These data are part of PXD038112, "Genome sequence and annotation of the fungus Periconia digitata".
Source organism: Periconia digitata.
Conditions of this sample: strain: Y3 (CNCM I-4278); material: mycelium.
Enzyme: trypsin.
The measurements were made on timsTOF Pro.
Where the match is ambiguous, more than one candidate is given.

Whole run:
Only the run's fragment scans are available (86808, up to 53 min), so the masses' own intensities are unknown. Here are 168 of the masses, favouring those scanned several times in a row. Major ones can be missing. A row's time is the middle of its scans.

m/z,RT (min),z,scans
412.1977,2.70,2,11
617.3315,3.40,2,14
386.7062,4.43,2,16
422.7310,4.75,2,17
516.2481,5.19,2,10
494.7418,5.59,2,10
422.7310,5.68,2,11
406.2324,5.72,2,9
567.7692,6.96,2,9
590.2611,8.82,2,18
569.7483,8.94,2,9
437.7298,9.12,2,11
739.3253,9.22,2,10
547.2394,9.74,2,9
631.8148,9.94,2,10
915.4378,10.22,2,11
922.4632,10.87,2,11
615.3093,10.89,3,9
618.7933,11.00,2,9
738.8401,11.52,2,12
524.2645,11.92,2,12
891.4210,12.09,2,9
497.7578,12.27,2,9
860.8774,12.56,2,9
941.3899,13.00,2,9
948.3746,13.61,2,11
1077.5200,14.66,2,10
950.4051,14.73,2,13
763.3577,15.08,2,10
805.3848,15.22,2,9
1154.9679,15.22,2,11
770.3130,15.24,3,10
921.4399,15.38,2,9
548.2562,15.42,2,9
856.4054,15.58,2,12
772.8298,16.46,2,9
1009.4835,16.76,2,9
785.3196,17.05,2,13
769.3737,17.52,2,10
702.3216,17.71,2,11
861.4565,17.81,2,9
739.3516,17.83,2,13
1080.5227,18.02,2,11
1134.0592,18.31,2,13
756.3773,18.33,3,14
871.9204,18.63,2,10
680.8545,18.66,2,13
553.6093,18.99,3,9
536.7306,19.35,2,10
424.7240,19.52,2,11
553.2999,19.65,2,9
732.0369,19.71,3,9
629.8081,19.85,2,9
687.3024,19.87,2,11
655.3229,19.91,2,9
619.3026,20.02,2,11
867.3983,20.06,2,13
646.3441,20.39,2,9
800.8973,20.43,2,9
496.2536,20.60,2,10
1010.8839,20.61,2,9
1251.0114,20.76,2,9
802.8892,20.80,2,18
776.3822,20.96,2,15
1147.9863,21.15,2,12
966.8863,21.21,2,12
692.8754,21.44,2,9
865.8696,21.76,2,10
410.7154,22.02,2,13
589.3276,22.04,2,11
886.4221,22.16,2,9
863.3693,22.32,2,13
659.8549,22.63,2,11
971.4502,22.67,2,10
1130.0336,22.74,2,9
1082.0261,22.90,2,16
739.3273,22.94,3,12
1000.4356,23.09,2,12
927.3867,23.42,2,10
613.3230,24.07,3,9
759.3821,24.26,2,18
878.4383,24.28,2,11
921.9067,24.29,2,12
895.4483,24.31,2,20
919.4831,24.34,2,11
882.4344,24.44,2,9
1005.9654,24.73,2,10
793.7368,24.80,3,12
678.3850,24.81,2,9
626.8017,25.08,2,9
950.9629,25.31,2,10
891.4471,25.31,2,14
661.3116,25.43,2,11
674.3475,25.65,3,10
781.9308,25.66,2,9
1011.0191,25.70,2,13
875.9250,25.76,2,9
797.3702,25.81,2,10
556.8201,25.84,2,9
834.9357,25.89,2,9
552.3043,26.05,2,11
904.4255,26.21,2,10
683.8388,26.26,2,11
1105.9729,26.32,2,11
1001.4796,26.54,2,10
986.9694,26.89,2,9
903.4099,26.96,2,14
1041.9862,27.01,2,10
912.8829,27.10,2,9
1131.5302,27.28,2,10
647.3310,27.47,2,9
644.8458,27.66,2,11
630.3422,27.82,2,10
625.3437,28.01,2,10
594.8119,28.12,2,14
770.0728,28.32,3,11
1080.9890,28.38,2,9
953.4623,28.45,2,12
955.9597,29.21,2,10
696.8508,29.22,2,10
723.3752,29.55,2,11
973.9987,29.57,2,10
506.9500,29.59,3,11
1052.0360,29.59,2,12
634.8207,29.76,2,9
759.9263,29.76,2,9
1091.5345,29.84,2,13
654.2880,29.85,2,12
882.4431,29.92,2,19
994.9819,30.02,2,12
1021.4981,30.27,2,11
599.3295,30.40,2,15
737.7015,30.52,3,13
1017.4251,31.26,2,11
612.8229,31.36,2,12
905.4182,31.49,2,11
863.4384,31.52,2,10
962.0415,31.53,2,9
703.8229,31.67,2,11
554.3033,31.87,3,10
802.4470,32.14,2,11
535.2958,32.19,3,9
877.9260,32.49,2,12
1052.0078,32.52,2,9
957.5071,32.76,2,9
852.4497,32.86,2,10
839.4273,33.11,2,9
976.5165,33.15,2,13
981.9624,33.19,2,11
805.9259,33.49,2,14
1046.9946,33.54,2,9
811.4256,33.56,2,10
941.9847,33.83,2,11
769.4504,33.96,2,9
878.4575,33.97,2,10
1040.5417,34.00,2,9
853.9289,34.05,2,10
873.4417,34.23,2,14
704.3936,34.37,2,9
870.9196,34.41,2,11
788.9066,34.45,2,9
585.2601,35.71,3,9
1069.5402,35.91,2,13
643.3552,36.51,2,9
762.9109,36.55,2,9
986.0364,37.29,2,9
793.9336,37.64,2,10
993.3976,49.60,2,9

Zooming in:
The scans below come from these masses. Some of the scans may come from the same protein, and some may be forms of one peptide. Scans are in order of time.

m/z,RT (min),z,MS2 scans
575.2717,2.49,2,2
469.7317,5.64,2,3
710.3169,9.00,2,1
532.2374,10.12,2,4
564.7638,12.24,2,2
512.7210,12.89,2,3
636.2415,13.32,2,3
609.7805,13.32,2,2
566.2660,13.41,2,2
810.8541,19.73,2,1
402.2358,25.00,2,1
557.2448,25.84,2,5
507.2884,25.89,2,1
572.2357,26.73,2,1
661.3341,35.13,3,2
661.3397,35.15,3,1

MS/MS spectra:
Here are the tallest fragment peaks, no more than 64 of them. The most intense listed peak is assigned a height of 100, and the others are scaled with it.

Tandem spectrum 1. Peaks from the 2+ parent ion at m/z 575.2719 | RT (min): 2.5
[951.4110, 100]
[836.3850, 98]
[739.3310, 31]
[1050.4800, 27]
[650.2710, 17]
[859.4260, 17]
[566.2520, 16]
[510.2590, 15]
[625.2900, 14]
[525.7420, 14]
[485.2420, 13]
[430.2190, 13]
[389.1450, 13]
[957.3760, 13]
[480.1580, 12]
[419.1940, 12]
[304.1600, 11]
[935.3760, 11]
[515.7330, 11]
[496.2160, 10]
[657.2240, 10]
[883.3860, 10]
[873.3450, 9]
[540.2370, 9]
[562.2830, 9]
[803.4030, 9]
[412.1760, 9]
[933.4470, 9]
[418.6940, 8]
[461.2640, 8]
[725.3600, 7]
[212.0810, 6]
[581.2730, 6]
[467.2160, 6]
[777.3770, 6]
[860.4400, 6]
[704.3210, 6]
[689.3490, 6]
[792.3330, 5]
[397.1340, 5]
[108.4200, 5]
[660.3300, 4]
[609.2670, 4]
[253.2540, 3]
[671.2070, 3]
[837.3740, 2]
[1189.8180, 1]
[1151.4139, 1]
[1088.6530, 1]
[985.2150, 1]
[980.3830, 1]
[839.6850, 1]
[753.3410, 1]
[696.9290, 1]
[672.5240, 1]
Candidates:
  VVDPNDPEHK	confident
Peak labels: 951.4110 y8, 836.3850 y7, 739.3310 y6, 1050.4800 y9, 510.2590 y4, 625.2900 y5, 525.7420 y9++, 418.6940 y7++

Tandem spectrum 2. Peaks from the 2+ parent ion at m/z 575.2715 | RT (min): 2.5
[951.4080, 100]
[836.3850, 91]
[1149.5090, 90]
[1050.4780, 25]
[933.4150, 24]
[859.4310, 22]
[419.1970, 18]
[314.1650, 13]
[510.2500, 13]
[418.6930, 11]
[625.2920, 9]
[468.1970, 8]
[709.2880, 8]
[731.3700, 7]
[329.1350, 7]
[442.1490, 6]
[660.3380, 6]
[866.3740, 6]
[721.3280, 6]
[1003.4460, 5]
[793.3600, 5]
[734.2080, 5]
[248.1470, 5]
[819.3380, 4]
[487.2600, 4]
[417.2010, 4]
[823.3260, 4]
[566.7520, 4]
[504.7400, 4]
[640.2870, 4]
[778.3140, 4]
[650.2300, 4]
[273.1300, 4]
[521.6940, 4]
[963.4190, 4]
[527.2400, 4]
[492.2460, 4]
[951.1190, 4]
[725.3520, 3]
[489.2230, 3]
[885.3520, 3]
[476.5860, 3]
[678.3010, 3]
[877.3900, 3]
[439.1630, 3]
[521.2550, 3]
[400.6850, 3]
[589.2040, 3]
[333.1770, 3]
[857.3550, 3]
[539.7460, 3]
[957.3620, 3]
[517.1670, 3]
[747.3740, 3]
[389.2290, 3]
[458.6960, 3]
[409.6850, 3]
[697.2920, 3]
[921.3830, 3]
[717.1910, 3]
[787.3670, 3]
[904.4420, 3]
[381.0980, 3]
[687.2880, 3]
Same precursor as scan 1 and at about the same time. Recurring here: that scan's y5, y7, y7++, y8 and y9.
Candidates:
  VVDPNDPEHK	confident
Peak labels: 951.4080 y8, 836.3850 y7, 1050.4780 y9, 933.4150 y8-H2O, 314.1650 b3, 418.6930 y7++, 625.2920 y5, 866.3740 b8, 721.3280 y6-H2O, 1003.4460 b9, 566.7520 precursor-NH3++, 640.2870 b6, 492.2460 y4-H2O, 409.6850 y7-H2O++

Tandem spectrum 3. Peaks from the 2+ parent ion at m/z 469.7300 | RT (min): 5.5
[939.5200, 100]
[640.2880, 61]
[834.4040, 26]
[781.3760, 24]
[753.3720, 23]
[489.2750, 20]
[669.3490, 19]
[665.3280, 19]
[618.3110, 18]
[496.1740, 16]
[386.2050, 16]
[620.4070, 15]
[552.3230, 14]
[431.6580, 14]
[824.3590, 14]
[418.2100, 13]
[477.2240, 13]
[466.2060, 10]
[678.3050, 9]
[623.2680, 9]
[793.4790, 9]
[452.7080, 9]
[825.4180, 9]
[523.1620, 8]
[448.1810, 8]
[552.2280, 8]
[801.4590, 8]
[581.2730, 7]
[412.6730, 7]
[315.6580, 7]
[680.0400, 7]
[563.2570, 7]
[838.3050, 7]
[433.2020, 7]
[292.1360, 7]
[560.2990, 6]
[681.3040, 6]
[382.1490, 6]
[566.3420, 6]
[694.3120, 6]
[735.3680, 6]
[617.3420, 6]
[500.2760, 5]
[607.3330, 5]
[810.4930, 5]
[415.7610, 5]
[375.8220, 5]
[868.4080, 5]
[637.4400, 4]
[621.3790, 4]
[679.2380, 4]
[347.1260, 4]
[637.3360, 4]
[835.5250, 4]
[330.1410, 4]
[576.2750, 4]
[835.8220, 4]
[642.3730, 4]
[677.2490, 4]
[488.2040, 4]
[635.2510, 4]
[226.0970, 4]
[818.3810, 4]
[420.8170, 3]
Candidates:
  NALYESNK	likely
Peak labels: 640.2880 y5, 753.3720 y6, 477.2240 y4, 678.3050 b6, 623.2680 y5-NH3, 735.3680 y6-H2O

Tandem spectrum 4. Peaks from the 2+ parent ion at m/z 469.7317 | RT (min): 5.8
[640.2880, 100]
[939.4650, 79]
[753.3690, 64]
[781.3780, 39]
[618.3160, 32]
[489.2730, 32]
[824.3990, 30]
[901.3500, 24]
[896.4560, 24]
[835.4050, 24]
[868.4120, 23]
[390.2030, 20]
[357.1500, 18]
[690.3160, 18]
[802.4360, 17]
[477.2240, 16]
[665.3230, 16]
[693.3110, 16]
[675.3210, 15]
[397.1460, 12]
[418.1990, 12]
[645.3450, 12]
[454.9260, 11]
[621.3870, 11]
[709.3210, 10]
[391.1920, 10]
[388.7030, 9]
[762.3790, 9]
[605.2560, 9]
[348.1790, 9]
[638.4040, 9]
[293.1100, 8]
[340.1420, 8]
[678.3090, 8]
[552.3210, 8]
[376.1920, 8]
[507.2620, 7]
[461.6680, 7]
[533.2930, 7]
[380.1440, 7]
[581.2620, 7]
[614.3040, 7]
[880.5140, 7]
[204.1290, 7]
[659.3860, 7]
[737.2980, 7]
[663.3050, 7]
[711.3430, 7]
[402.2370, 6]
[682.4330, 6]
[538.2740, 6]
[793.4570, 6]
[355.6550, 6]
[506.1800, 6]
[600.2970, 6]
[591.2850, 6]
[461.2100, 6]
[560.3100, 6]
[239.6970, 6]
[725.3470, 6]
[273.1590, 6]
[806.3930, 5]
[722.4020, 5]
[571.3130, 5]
Candidates:
  NALYESNK	probable
Peak labels: 640.2880 y5, 753.3690 y6, 824.3990 y7, 477.2240 y4, 348.1790 y3, 678.3090 b6, 380.1440 int. YES, 591.2850 b5, 461.2100 precursor-NH3++, 806.3930 y7-H2O

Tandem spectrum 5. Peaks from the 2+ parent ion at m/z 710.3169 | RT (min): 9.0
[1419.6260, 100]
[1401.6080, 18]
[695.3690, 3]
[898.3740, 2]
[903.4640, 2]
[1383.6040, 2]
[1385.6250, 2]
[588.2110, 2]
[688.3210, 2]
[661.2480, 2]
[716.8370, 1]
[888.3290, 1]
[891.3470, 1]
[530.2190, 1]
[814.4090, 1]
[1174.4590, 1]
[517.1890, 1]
Candidates:
  EEEEAHYNATVK	probable
Peak labels: 1419.6260 precursor, 695.3690 y6, 903.4640 y8, 588.2110 b5, 888.3290 b7, 814.4090 y7-H2O, 1174.4590 b10

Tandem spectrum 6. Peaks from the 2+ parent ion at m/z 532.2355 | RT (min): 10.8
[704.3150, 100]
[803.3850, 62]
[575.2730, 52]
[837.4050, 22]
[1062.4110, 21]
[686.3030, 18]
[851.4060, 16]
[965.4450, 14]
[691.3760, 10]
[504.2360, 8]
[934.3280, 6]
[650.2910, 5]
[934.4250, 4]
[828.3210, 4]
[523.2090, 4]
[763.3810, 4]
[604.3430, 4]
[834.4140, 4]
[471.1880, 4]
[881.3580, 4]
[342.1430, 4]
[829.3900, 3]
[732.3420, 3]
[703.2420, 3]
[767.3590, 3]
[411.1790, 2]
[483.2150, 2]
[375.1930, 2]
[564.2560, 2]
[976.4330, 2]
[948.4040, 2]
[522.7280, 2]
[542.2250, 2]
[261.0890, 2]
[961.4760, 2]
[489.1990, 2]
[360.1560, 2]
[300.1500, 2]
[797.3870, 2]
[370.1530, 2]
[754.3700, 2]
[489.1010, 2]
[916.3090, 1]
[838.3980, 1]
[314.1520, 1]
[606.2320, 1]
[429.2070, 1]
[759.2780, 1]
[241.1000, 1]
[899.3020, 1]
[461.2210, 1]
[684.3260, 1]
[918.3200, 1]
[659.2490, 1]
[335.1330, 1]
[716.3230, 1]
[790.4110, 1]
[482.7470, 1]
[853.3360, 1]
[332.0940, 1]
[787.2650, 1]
Candidates:
  EMVEAEEAR	confident
Peak labels: 704.3150 y6, 803.3850 y7, 575.2730 y5, 686.3030 y6-H2O, 504.2360 y4, 934.4250 y8, 471.1880 b4-H2O, 342.1430 b3-H2O, 375.1930 y3, 542.2250 b5-H2O, 261.0890 b2, 489.1990 b4, 360.1560 b3

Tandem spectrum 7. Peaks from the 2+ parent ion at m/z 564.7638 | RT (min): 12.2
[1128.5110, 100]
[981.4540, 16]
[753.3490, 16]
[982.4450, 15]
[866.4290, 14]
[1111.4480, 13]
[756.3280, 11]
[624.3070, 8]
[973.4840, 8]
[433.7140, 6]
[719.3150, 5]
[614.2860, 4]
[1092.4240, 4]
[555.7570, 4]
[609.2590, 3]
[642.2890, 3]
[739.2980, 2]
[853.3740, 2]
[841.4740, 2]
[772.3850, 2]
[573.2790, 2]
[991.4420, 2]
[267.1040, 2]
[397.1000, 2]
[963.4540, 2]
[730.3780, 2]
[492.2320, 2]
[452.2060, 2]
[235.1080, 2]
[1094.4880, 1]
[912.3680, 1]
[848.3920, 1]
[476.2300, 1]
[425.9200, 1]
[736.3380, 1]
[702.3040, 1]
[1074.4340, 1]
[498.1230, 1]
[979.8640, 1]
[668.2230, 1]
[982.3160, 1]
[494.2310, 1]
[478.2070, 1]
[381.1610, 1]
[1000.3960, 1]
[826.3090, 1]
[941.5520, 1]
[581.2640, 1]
Candidates:
  FDIEHNPEK	confident
Peak labels: 981.4540 y8, 753.3490 y6, 982.4450 b8, 866.4290 y7, 756.3280 b6, 624.3070 y5, 433.7140 y7++, 614.2860 a5, 555.7570 precursor-H2O++, 642.2890 b5, 739.2980 b6-NH3, 853.3740 b7, 963.4540 y8-H2O, 235.1080 a2, 736.3380 y6-NH3, 494.2310 int. IEHN

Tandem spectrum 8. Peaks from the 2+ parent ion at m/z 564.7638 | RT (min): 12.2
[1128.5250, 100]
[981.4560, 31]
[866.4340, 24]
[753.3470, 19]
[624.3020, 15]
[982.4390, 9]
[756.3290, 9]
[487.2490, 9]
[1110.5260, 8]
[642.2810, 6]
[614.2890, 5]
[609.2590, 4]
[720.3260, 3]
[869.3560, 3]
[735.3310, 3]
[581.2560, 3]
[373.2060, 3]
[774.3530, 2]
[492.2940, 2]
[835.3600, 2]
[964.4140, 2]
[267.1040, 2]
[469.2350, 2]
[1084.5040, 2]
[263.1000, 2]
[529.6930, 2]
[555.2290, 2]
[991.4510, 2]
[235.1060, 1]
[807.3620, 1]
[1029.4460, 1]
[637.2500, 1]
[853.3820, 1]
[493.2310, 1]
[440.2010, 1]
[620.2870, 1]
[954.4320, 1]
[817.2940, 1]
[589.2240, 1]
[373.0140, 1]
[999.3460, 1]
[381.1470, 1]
The same precursor as scan 7 and at about the same time. Recurring here: that scan's b5, b6, b7, b8, y5, y6, y7 and y8.
Candidates:
  FDIEHNPEK	confident
Peak labels: 1128.5250 precursor, 981.4560 y8, 866.4340 y7, 753.3470 y6, 624.3020 y5, 982.4390 b8, 756.3290 b6, 487.2490 y4, 642.2810 b5, 614.2890 a5, 735.3310 y6-H2O, 373.2060 y3, 835.3600 b7-H2O, 964.4140 b8-H2O, 469.2350 y4-H2O, 263.1000 b2, 235.1060 a2, 853.3820 b7, 954.4320 a8, 381.1470 int. EHN

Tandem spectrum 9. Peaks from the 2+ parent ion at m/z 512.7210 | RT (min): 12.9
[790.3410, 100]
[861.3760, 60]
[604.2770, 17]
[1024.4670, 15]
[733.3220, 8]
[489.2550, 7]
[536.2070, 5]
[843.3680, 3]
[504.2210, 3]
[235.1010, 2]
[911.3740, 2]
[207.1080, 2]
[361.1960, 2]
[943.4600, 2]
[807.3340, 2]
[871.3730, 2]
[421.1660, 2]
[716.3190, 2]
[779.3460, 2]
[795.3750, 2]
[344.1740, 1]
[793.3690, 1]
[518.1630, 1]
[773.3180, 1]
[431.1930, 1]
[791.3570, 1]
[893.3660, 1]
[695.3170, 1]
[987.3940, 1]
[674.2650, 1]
Candidates:
  YAGEDQWR	confident
Peak labels: 790.3410 y6, 861.3760 y7, 604.2770 y4, 733.3220 y5, 489.2550 y3, 843.3680 y7-H2O, 504.2210 precursor-NH3++, 207.1080 a2, 361.1960 y2, 421.1660 b4, 344.1740 y2-NH3, 773.3180 y6-NH3, 431.1930 y7++

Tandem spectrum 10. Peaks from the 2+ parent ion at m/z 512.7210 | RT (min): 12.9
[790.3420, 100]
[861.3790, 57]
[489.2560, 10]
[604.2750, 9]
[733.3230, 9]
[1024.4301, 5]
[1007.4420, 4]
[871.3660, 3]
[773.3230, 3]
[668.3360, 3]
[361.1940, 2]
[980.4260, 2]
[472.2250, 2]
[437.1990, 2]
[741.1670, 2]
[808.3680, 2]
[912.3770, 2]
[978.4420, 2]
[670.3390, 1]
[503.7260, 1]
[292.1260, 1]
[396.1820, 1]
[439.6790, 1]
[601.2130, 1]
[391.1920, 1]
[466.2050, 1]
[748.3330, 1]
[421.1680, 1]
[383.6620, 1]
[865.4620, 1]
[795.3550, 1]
The same precursor as scan 9 and at about the same time. Shared peaks include scan 9's b4, y2, y3, y4, y5, y6 and y7.
Candidates:
  YAGEDQWR	confident
Peak labels: 790.3420 y6, 861.3790 y7, 489.2560 y3, 604.2750 y4, 733.3230 y5, 773.3230 y6-NH3, 361.1940 y2, 472.2250 y3-NH3, 503.7260 precursor-H2O++, 292.1260 b3, 421.1680 b4

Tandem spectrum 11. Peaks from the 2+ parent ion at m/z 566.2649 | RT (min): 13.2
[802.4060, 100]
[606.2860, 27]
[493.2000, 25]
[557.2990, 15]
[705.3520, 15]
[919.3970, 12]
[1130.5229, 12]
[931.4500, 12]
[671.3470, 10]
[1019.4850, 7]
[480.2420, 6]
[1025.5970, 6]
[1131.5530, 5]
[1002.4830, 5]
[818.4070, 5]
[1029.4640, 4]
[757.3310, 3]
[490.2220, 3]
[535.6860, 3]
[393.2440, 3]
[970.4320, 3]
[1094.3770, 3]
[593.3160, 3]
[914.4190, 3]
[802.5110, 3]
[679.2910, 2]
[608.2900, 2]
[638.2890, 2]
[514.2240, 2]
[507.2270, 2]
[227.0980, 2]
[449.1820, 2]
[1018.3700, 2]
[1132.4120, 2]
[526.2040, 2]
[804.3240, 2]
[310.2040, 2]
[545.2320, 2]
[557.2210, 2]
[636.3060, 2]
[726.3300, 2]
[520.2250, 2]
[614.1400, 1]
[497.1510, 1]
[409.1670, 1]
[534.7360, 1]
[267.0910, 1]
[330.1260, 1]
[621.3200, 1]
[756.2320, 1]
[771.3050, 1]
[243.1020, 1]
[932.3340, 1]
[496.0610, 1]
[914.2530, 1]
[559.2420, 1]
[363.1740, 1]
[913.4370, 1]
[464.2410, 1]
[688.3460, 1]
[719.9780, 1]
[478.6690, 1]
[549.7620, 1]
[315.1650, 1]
Candidates:
  EAEPVIGC[+57.0215]EK	confident
Peak labels: 802.4060 y7, 606.2860 y5, 493.2000 y4, 705.3520 y6, 931.4500 y8, 1002.4830 y9, 914.4190 y8-NH3, 409.1670 b4-H2O, 330.1260 b3, 621.3200 b6-H2O, 913.4370 y8-H2O

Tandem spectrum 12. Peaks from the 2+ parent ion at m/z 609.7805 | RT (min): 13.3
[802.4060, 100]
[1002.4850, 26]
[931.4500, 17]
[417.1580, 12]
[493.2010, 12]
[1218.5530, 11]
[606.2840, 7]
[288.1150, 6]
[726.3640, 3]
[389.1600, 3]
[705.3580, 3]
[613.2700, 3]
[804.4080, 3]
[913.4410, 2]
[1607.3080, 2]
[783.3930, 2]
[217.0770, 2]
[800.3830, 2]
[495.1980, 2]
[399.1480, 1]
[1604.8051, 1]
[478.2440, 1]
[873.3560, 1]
Compared with scan 11, the neutral mass is about 87.03 Da heavier. Recurring here: scan 11's y4, y5, y6, y7, y8 and y9. Shifted by that mass: scan 11's b3 to 417.1580 (b4 here).
Candidates:
  SEAEPVIGC[+57.0215]EK	confident
Peak labels: 802.4060 y7, 1002.4850 y9, 931.4500 y8, 417.1580 b4, 493.2010 y4, 1218.5530 precursor, 606.2840 y5, 288.1150 b3, 726.3640 b7, 705.3580 y6, 613.2700 b6, 913.4410 y8-H2O, 783.3930 b8, 217.0770 b2, 399.1480 b4-H2O

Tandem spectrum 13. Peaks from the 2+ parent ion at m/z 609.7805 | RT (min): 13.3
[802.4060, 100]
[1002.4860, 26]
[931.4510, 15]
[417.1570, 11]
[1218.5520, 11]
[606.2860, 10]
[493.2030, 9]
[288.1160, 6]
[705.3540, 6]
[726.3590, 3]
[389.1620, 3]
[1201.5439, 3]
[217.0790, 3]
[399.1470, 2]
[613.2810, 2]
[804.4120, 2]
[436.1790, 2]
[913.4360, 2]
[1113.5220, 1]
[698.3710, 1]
Same precursor as scan 12 and at about the same time. Recurring here: scan 12's b6, b7, y4, y5, y6, y7, y8 and y9.
Candidates:
  SEAEPVIGC[+57.0215]EK	confident
Peak labels: 802.4060 y7, 1002.4860 y9, 931.4510 y8, 417.1570 b4, 1218.5520 precursor, 606.2860 y5, 493.2030 y4, 288.1160 b3, 705.3540 y6, 726.3590 b7, 389.1620 a4, 217.0790 b2, 399.1470 b4-H2O, 613.2810 b6, 436.1790 y3, 913.4360 y8-H2O, 1113.5220 y10-H2O

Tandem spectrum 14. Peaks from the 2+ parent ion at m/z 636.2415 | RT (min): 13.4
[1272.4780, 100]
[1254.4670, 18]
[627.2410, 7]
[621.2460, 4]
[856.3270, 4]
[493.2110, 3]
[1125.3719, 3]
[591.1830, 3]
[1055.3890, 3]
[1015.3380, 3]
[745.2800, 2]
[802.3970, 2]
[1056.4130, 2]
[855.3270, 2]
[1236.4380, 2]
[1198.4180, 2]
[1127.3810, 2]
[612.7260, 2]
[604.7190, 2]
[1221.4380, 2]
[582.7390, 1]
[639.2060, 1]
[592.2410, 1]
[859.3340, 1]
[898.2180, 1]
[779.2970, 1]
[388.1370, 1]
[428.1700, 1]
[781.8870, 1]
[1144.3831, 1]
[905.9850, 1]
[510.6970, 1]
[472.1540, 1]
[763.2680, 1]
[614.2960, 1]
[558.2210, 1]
Candidates:
  SEAEPVIGC[+57.0215]EK with an iron(III) ion in place of three protons (+52.911 Da); the site is not settled	possible
Peak labels: 627.2410 precursor-H2O++, 493.2110 y4, 1125.3719 b10, 1055.3890 y9, 802.3970 y7

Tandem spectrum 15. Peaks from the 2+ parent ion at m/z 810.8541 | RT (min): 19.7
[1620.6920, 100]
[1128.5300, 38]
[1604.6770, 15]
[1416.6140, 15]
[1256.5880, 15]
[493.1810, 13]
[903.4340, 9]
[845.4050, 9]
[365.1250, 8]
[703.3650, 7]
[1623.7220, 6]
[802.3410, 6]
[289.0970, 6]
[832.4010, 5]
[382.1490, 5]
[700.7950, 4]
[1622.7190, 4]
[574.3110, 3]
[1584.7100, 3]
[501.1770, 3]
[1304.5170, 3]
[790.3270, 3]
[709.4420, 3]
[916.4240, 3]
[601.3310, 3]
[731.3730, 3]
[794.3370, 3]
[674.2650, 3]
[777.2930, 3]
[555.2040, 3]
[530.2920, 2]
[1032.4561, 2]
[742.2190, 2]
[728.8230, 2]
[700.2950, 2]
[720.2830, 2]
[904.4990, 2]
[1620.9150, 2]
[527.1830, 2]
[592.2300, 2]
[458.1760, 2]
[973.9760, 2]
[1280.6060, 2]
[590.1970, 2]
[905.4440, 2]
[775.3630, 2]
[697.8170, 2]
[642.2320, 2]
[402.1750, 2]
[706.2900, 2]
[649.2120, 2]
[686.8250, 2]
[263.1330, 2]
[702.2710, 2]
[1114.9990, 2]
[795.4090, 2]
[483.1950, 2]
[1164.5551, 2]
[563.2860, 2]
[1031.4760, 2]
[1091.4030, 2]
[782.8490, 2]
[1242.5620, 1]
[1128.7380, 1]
Candidates:
  GFC[+57.0215]QPDADEAAAAAAR	confident
Peak labels: 1620.6920 precursor, 1128.5300 y12, 1416.6140 y14, 1256.5880 y13, 493.1810 b4, 845.4050 y9, 365.1250 b3, 802.3410 precursor-NH3++, 501.1770 int. C[+57.0215]QPD, 1304.5170 b13, 601.3310 y7, 700.2950 y14-NH3++, 1031.4760 y11, 1091.4030 b10

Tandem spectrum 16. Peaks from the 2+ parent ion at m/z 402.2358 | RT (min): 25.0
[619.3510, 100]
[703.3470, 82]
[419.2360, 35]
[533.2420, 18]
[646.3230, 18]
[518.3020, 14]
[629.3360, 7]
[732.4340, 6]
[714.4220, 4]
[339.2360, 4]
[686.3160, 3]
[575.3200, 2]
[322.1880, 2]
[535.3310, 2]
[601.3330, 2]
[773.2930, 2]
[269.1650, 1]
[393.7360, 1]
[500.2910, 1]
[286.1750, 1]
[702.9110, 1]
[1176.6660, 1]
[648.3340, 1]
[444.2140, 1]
Candidates:
  ALTVPFR	probable
Peak labels: 619.3510 y5, 419.2360 y3, 518.3020 y4, 732.4340 y6, 714.4220 y6-H2O, 322.1880 y2, 601.3330 y5-H2O, 500.2910 y4-H2O, 286.1750 b3

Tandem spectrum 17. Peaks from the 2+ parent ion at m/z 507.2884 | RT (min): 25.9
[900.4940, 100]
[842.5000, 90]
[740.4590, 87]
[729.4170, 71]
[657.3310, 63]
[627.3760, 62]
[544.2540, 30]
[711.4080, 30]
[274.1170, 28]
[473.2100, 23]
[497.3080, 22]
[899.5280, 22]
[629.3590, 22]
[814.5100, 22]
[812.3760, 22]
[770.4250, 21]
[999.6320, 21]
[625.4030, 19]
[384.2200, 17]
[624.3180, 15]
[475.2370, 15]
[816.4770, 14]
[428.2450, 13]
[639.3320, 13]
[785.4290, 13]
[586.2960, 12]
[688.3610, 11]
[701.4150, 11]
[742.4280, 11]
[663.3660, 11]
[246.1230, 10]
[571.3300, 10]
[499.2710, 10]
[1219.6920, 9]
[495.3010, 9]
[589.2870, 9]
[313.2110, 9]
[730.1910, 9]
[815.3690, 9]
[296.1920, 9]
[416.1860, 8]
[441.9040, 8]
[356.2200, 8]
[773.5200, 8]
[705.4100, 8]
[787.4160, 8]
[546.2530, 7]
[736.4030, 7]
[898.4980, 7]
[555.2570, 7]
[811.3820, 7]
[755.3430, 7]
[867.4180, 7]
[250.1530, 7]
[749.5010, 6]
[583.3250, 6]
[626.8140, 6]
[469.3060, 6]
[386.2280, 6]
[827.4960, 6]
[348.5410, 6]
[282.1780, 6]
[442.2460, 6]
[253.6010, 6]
Candidates:
  IC[+57.0215]IQAALKP	confident
Peak labels: 900.4940 y8, 740.4590 y7, 657.3310 b6, 627.3760 y6, 274.1170 b2, 473.2100 int. C[+57.0215]IQA, 384.2200 int. IQAA, 586.2960 b5, 246.1230 a2, 898.4980 b8

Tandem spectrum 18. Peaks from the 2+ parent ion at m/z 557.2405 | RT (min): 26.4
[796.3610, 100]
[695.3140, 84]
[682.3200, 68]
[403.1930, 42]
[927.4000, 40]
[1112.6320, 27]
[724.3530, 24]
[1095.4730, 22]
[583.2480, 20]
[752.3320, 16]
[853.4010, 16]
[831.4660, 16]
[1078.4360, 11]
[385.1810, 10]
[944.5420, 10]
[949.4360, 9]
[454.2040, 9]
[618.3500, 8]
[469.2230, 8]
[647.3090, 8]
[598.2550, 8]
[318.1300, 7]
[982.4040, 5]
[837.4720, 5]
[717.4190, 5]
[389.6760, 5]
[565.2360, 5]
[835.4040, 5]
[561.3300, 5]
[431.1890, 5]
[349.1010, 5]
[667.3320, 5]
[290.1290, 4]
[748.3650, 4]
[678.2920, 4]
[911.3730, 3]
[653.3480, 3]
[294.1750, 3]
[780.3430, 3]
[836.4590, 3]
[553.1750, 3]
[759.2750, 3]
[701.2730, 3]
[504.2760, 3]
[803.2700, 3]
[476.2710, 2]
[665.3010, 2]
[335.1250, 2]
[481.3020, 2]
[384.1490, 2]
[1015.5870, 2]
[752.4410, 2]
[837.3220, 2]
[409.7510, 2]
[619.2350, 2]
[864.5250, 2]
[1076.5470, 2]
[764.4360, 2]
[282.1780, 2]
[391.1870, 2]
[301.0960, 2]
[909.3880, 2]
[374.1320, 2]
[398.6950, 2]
Candidates:
  WMTPEMYR	confident
Peak labels: 796.3610 y6, 695.3140 y5, 927.4000 y7, 469.2230 y3, 598.2550 y4, 318.1300 b2, 389.6760 y6-H2O++, 290.1290 a2, 678.2920 y5-NH3, 391.1870 a3, 909.3880 y7-H2O

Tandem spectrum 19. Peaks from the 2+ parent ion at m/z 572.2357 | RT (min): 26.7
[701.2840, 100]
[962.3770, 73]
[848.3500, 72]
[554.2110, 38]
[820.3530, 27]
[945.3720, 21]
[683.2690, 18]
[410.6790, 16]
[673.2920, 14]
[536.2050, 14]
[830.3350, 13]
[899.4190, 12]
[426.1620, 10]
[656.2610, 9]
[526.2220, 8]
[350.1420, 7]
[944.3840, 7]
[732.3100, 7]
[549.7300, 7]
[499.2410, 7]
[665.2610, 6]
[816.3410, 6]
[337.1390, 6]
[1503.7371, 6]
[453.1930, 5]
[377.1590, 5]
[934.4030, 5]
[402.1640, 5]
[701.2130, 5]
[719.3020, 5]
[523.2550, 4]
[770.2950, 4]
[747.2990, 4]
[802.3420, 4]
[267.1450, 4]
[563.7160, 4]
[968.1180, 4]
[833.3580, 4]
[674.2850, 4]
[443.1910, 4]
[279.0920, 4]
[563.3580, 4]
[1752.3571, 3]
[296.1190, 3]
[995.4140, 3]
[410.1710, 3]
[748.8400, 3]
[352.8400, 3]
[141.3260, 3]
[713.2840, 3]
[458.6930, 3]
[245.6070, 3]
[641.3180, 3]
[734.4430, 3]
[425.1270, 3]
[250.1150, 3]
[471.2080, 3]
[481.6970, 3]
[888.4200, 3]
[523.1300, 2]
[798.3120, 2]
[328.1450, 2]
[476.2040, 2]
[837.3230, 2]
Candidates:
  ETHGEFFNY	confident
Peak labels: 701.2840 b6, 962.3770 b8, 848.3500 b7, 554.2110 b5, 820.3530 a7, 945.3720 b8-NH3, 683.2690 b6-H2O, 673.2920 a6, 536.2050 b5-H2O, 830.3350 b7-H2O, 426.1620 y3-NH3, 526.2220 a5, 350.1420 b3-H2O, 944.3840 b8-H2O, 934.4030 a8, 719.3020 y5, 563.7160 precursor-NH3++, 443.1910 y3, 279.0920 y2-NH3, 296.1190 y2, 481.6970 b8++

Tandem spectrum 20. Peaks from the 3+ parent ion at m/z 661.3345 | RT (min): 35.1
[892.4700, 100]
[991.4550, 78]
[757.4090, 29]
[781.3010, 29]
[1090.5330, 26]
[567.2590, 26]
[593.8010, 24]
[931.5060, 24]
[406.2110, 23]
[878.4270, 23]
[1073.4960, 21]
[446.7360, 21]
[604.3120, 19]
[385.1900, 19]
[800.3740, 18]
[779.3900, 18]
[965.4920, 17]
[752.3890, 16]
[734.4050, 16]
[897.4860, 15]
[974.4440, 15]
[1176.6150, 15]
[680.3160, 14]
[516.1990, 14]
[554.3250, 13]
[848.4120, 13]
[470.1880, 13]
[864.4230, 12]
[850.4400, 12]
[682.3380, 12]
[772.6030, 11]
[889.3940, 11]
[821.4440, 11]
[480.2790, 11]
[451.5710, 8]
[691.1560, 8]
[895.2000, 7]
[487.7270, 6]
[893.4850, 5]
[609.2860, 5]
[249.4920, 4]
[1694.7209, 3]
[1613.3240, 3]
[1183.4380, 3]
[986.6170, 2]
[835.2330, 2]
Candidates:
  APDGEPLVIVNSVC[+57.0215]PGMVK	probable
Peak labels: 892.4700 b9, 991.4550 y9, 1090.5330 y10, 593.8010 y11-NH3++, 1073.4960 y10-NH3, 385.1900 int. PGMV, 779.3900 b8, 974.4440 y9-NH3, 680.3160 b7, 470.1880 b5, 821.4440 y15++, 487.7270 y9-NH3++, 609.2860 int. PDGEPL

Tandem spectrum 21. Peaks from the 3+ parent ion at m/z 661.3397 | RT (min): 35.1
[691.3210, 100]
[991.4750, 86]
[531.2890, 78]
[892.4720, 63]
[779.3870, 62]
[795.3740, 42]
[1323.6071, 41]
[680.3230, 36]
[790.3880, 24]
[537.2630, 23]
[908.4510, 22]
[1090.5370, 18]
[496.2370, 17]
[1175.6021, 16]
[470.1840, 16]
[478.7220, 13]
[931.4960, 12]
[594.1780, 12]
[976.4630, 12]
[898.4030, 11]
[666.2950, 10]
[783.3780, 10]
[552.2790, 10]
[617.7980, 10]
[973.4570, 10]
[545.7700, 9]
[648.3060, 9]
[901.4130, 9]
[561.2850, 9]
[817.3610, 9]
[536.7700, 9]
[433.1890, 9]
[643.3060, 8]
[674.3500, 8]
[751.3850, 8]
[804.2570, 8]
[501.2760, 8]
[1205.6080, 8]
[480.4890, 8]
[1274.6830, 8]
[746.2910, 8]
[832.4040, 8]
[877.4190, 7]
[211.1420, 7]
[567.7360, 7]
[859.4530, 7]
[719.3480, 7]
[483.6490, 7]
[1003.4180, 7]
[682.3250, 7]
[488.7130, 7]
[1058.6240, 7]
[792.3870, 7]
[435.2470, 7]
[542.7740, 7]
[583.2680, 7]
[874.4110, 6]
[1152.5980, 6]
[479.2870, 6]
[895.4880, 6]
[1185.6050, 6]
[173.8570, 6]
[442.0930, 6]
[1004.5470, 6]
The same precursor as scan 20 and at about the same time. Shared peaks include that scan's b5, b7, b8, b9, y9 and y10.
Candidates:
  APDGEPLVIVNSVC[+57.0215]PGMVK	confident
Peak labels: 691.3210 y6, 991.4750 y9, 531.2890 y5, 892.4720 b9, 779.3870 b8, 680.3230 b7, 790.3880 y7, 537.2630 y10-NH3++, 1090.5370 y10, 496.2370 y9++, 470.1840 b5, 973.4570 y9-H2O, 545.7700 y10++, 536.7700 y10-H2O++, 877.4190 y8, 211.1420 int. PL, 1185.6050 y11-H2O

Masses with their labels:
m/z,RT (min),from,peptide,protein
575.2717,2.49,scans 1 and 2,VVDPNDPEHK,HIG1 domain-containing protein (A0A9W4XGN4)
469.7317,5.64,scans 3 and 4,NALYESNK,HIG1 domain-containing protein (A0A9W4XGN4)
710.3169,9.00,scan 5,EEEEAHYNATVK,HIG1 domain-containing protein (A0A9W4XGN4)
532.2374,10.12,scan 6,EMVEAEEAR,HIG1 domain-containing protein (A0A9W4XGN4)
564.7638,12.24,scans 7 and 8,FDIEHNPEK,HIG1 domain-containing protein (A0A9W4XGN4)
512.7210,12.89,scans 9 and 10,YAGEDQWR,HIG1 domain-containing protein (A0A9W4XGN4)
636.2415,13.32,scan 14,SEAEPVIGC[+57.0215]EK with an iron(III) ion in place of three protons (+52.911 Da); the site is not settled (only a guess),"Uncharacterized protein (A0A9W4U3W4), if the peptide is right"
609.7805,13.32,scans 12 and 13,SEAEPVIGC[+57.0215]EK,Uncharacterized protein (A0A9W4U3W4)
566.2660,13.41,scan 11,EAEPVIGC[+57.0215]EK,Uncharacterized protein (A0A9W4U3W4)
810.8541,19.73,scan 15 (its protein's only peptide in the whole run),GFC[+57.0215]QPDADEAAAAAAR,DUF1742-domain-containing protein (A0A9W4UMB6) (rests on one peptide)
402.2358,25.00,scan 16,ALTVPFR,HIG1 domain-containing protein (A0A9W4XGN4)
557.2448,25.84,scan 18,WMTPEMYR,Uncharacterized protein (A0A9W4U3W4)
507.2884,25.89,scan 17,IC[+57.0215]IQAALKP,Uncharacterized protein (A0A9W4U3W4)
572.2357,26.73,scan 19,ETHGEFFNY,Uncharacterized protein (A0A9W4U3W4)
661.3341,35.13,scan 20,APDGEPLVIVNSVC[+57.0215]PGMVK,Uncharacterized protein (A0A9W4U3W4)
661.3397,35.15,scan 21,APDGEPLVIVNSVC[+57.0215]PGMVK,Uncharacterized protein (A0A9W4U3W4)

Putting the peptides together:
- Scans 1, 2, 4, 5, 6, 7, 8, 9, 10 and 16: 7 peptides of HIG1 domain-containing protein (PDIGIT_LOCUS3996, A0A9W4XGN4). These scans cover residues 7-18, 47-53, 76-84, 95-102, 185-194 and 206-222 of its 253 residues. Scan 3 may belong here too.
- Scans 11, 12, 13, 17, 18, 19, 20 and 21: 6 peptides of Uncharacterized protein (PDIGIT_LOCUS2445, A0A9W4U3W4). These scans cover residues 234-252, 287-295 and 297-324 of its 359 residues. Scan 14 may belong here too.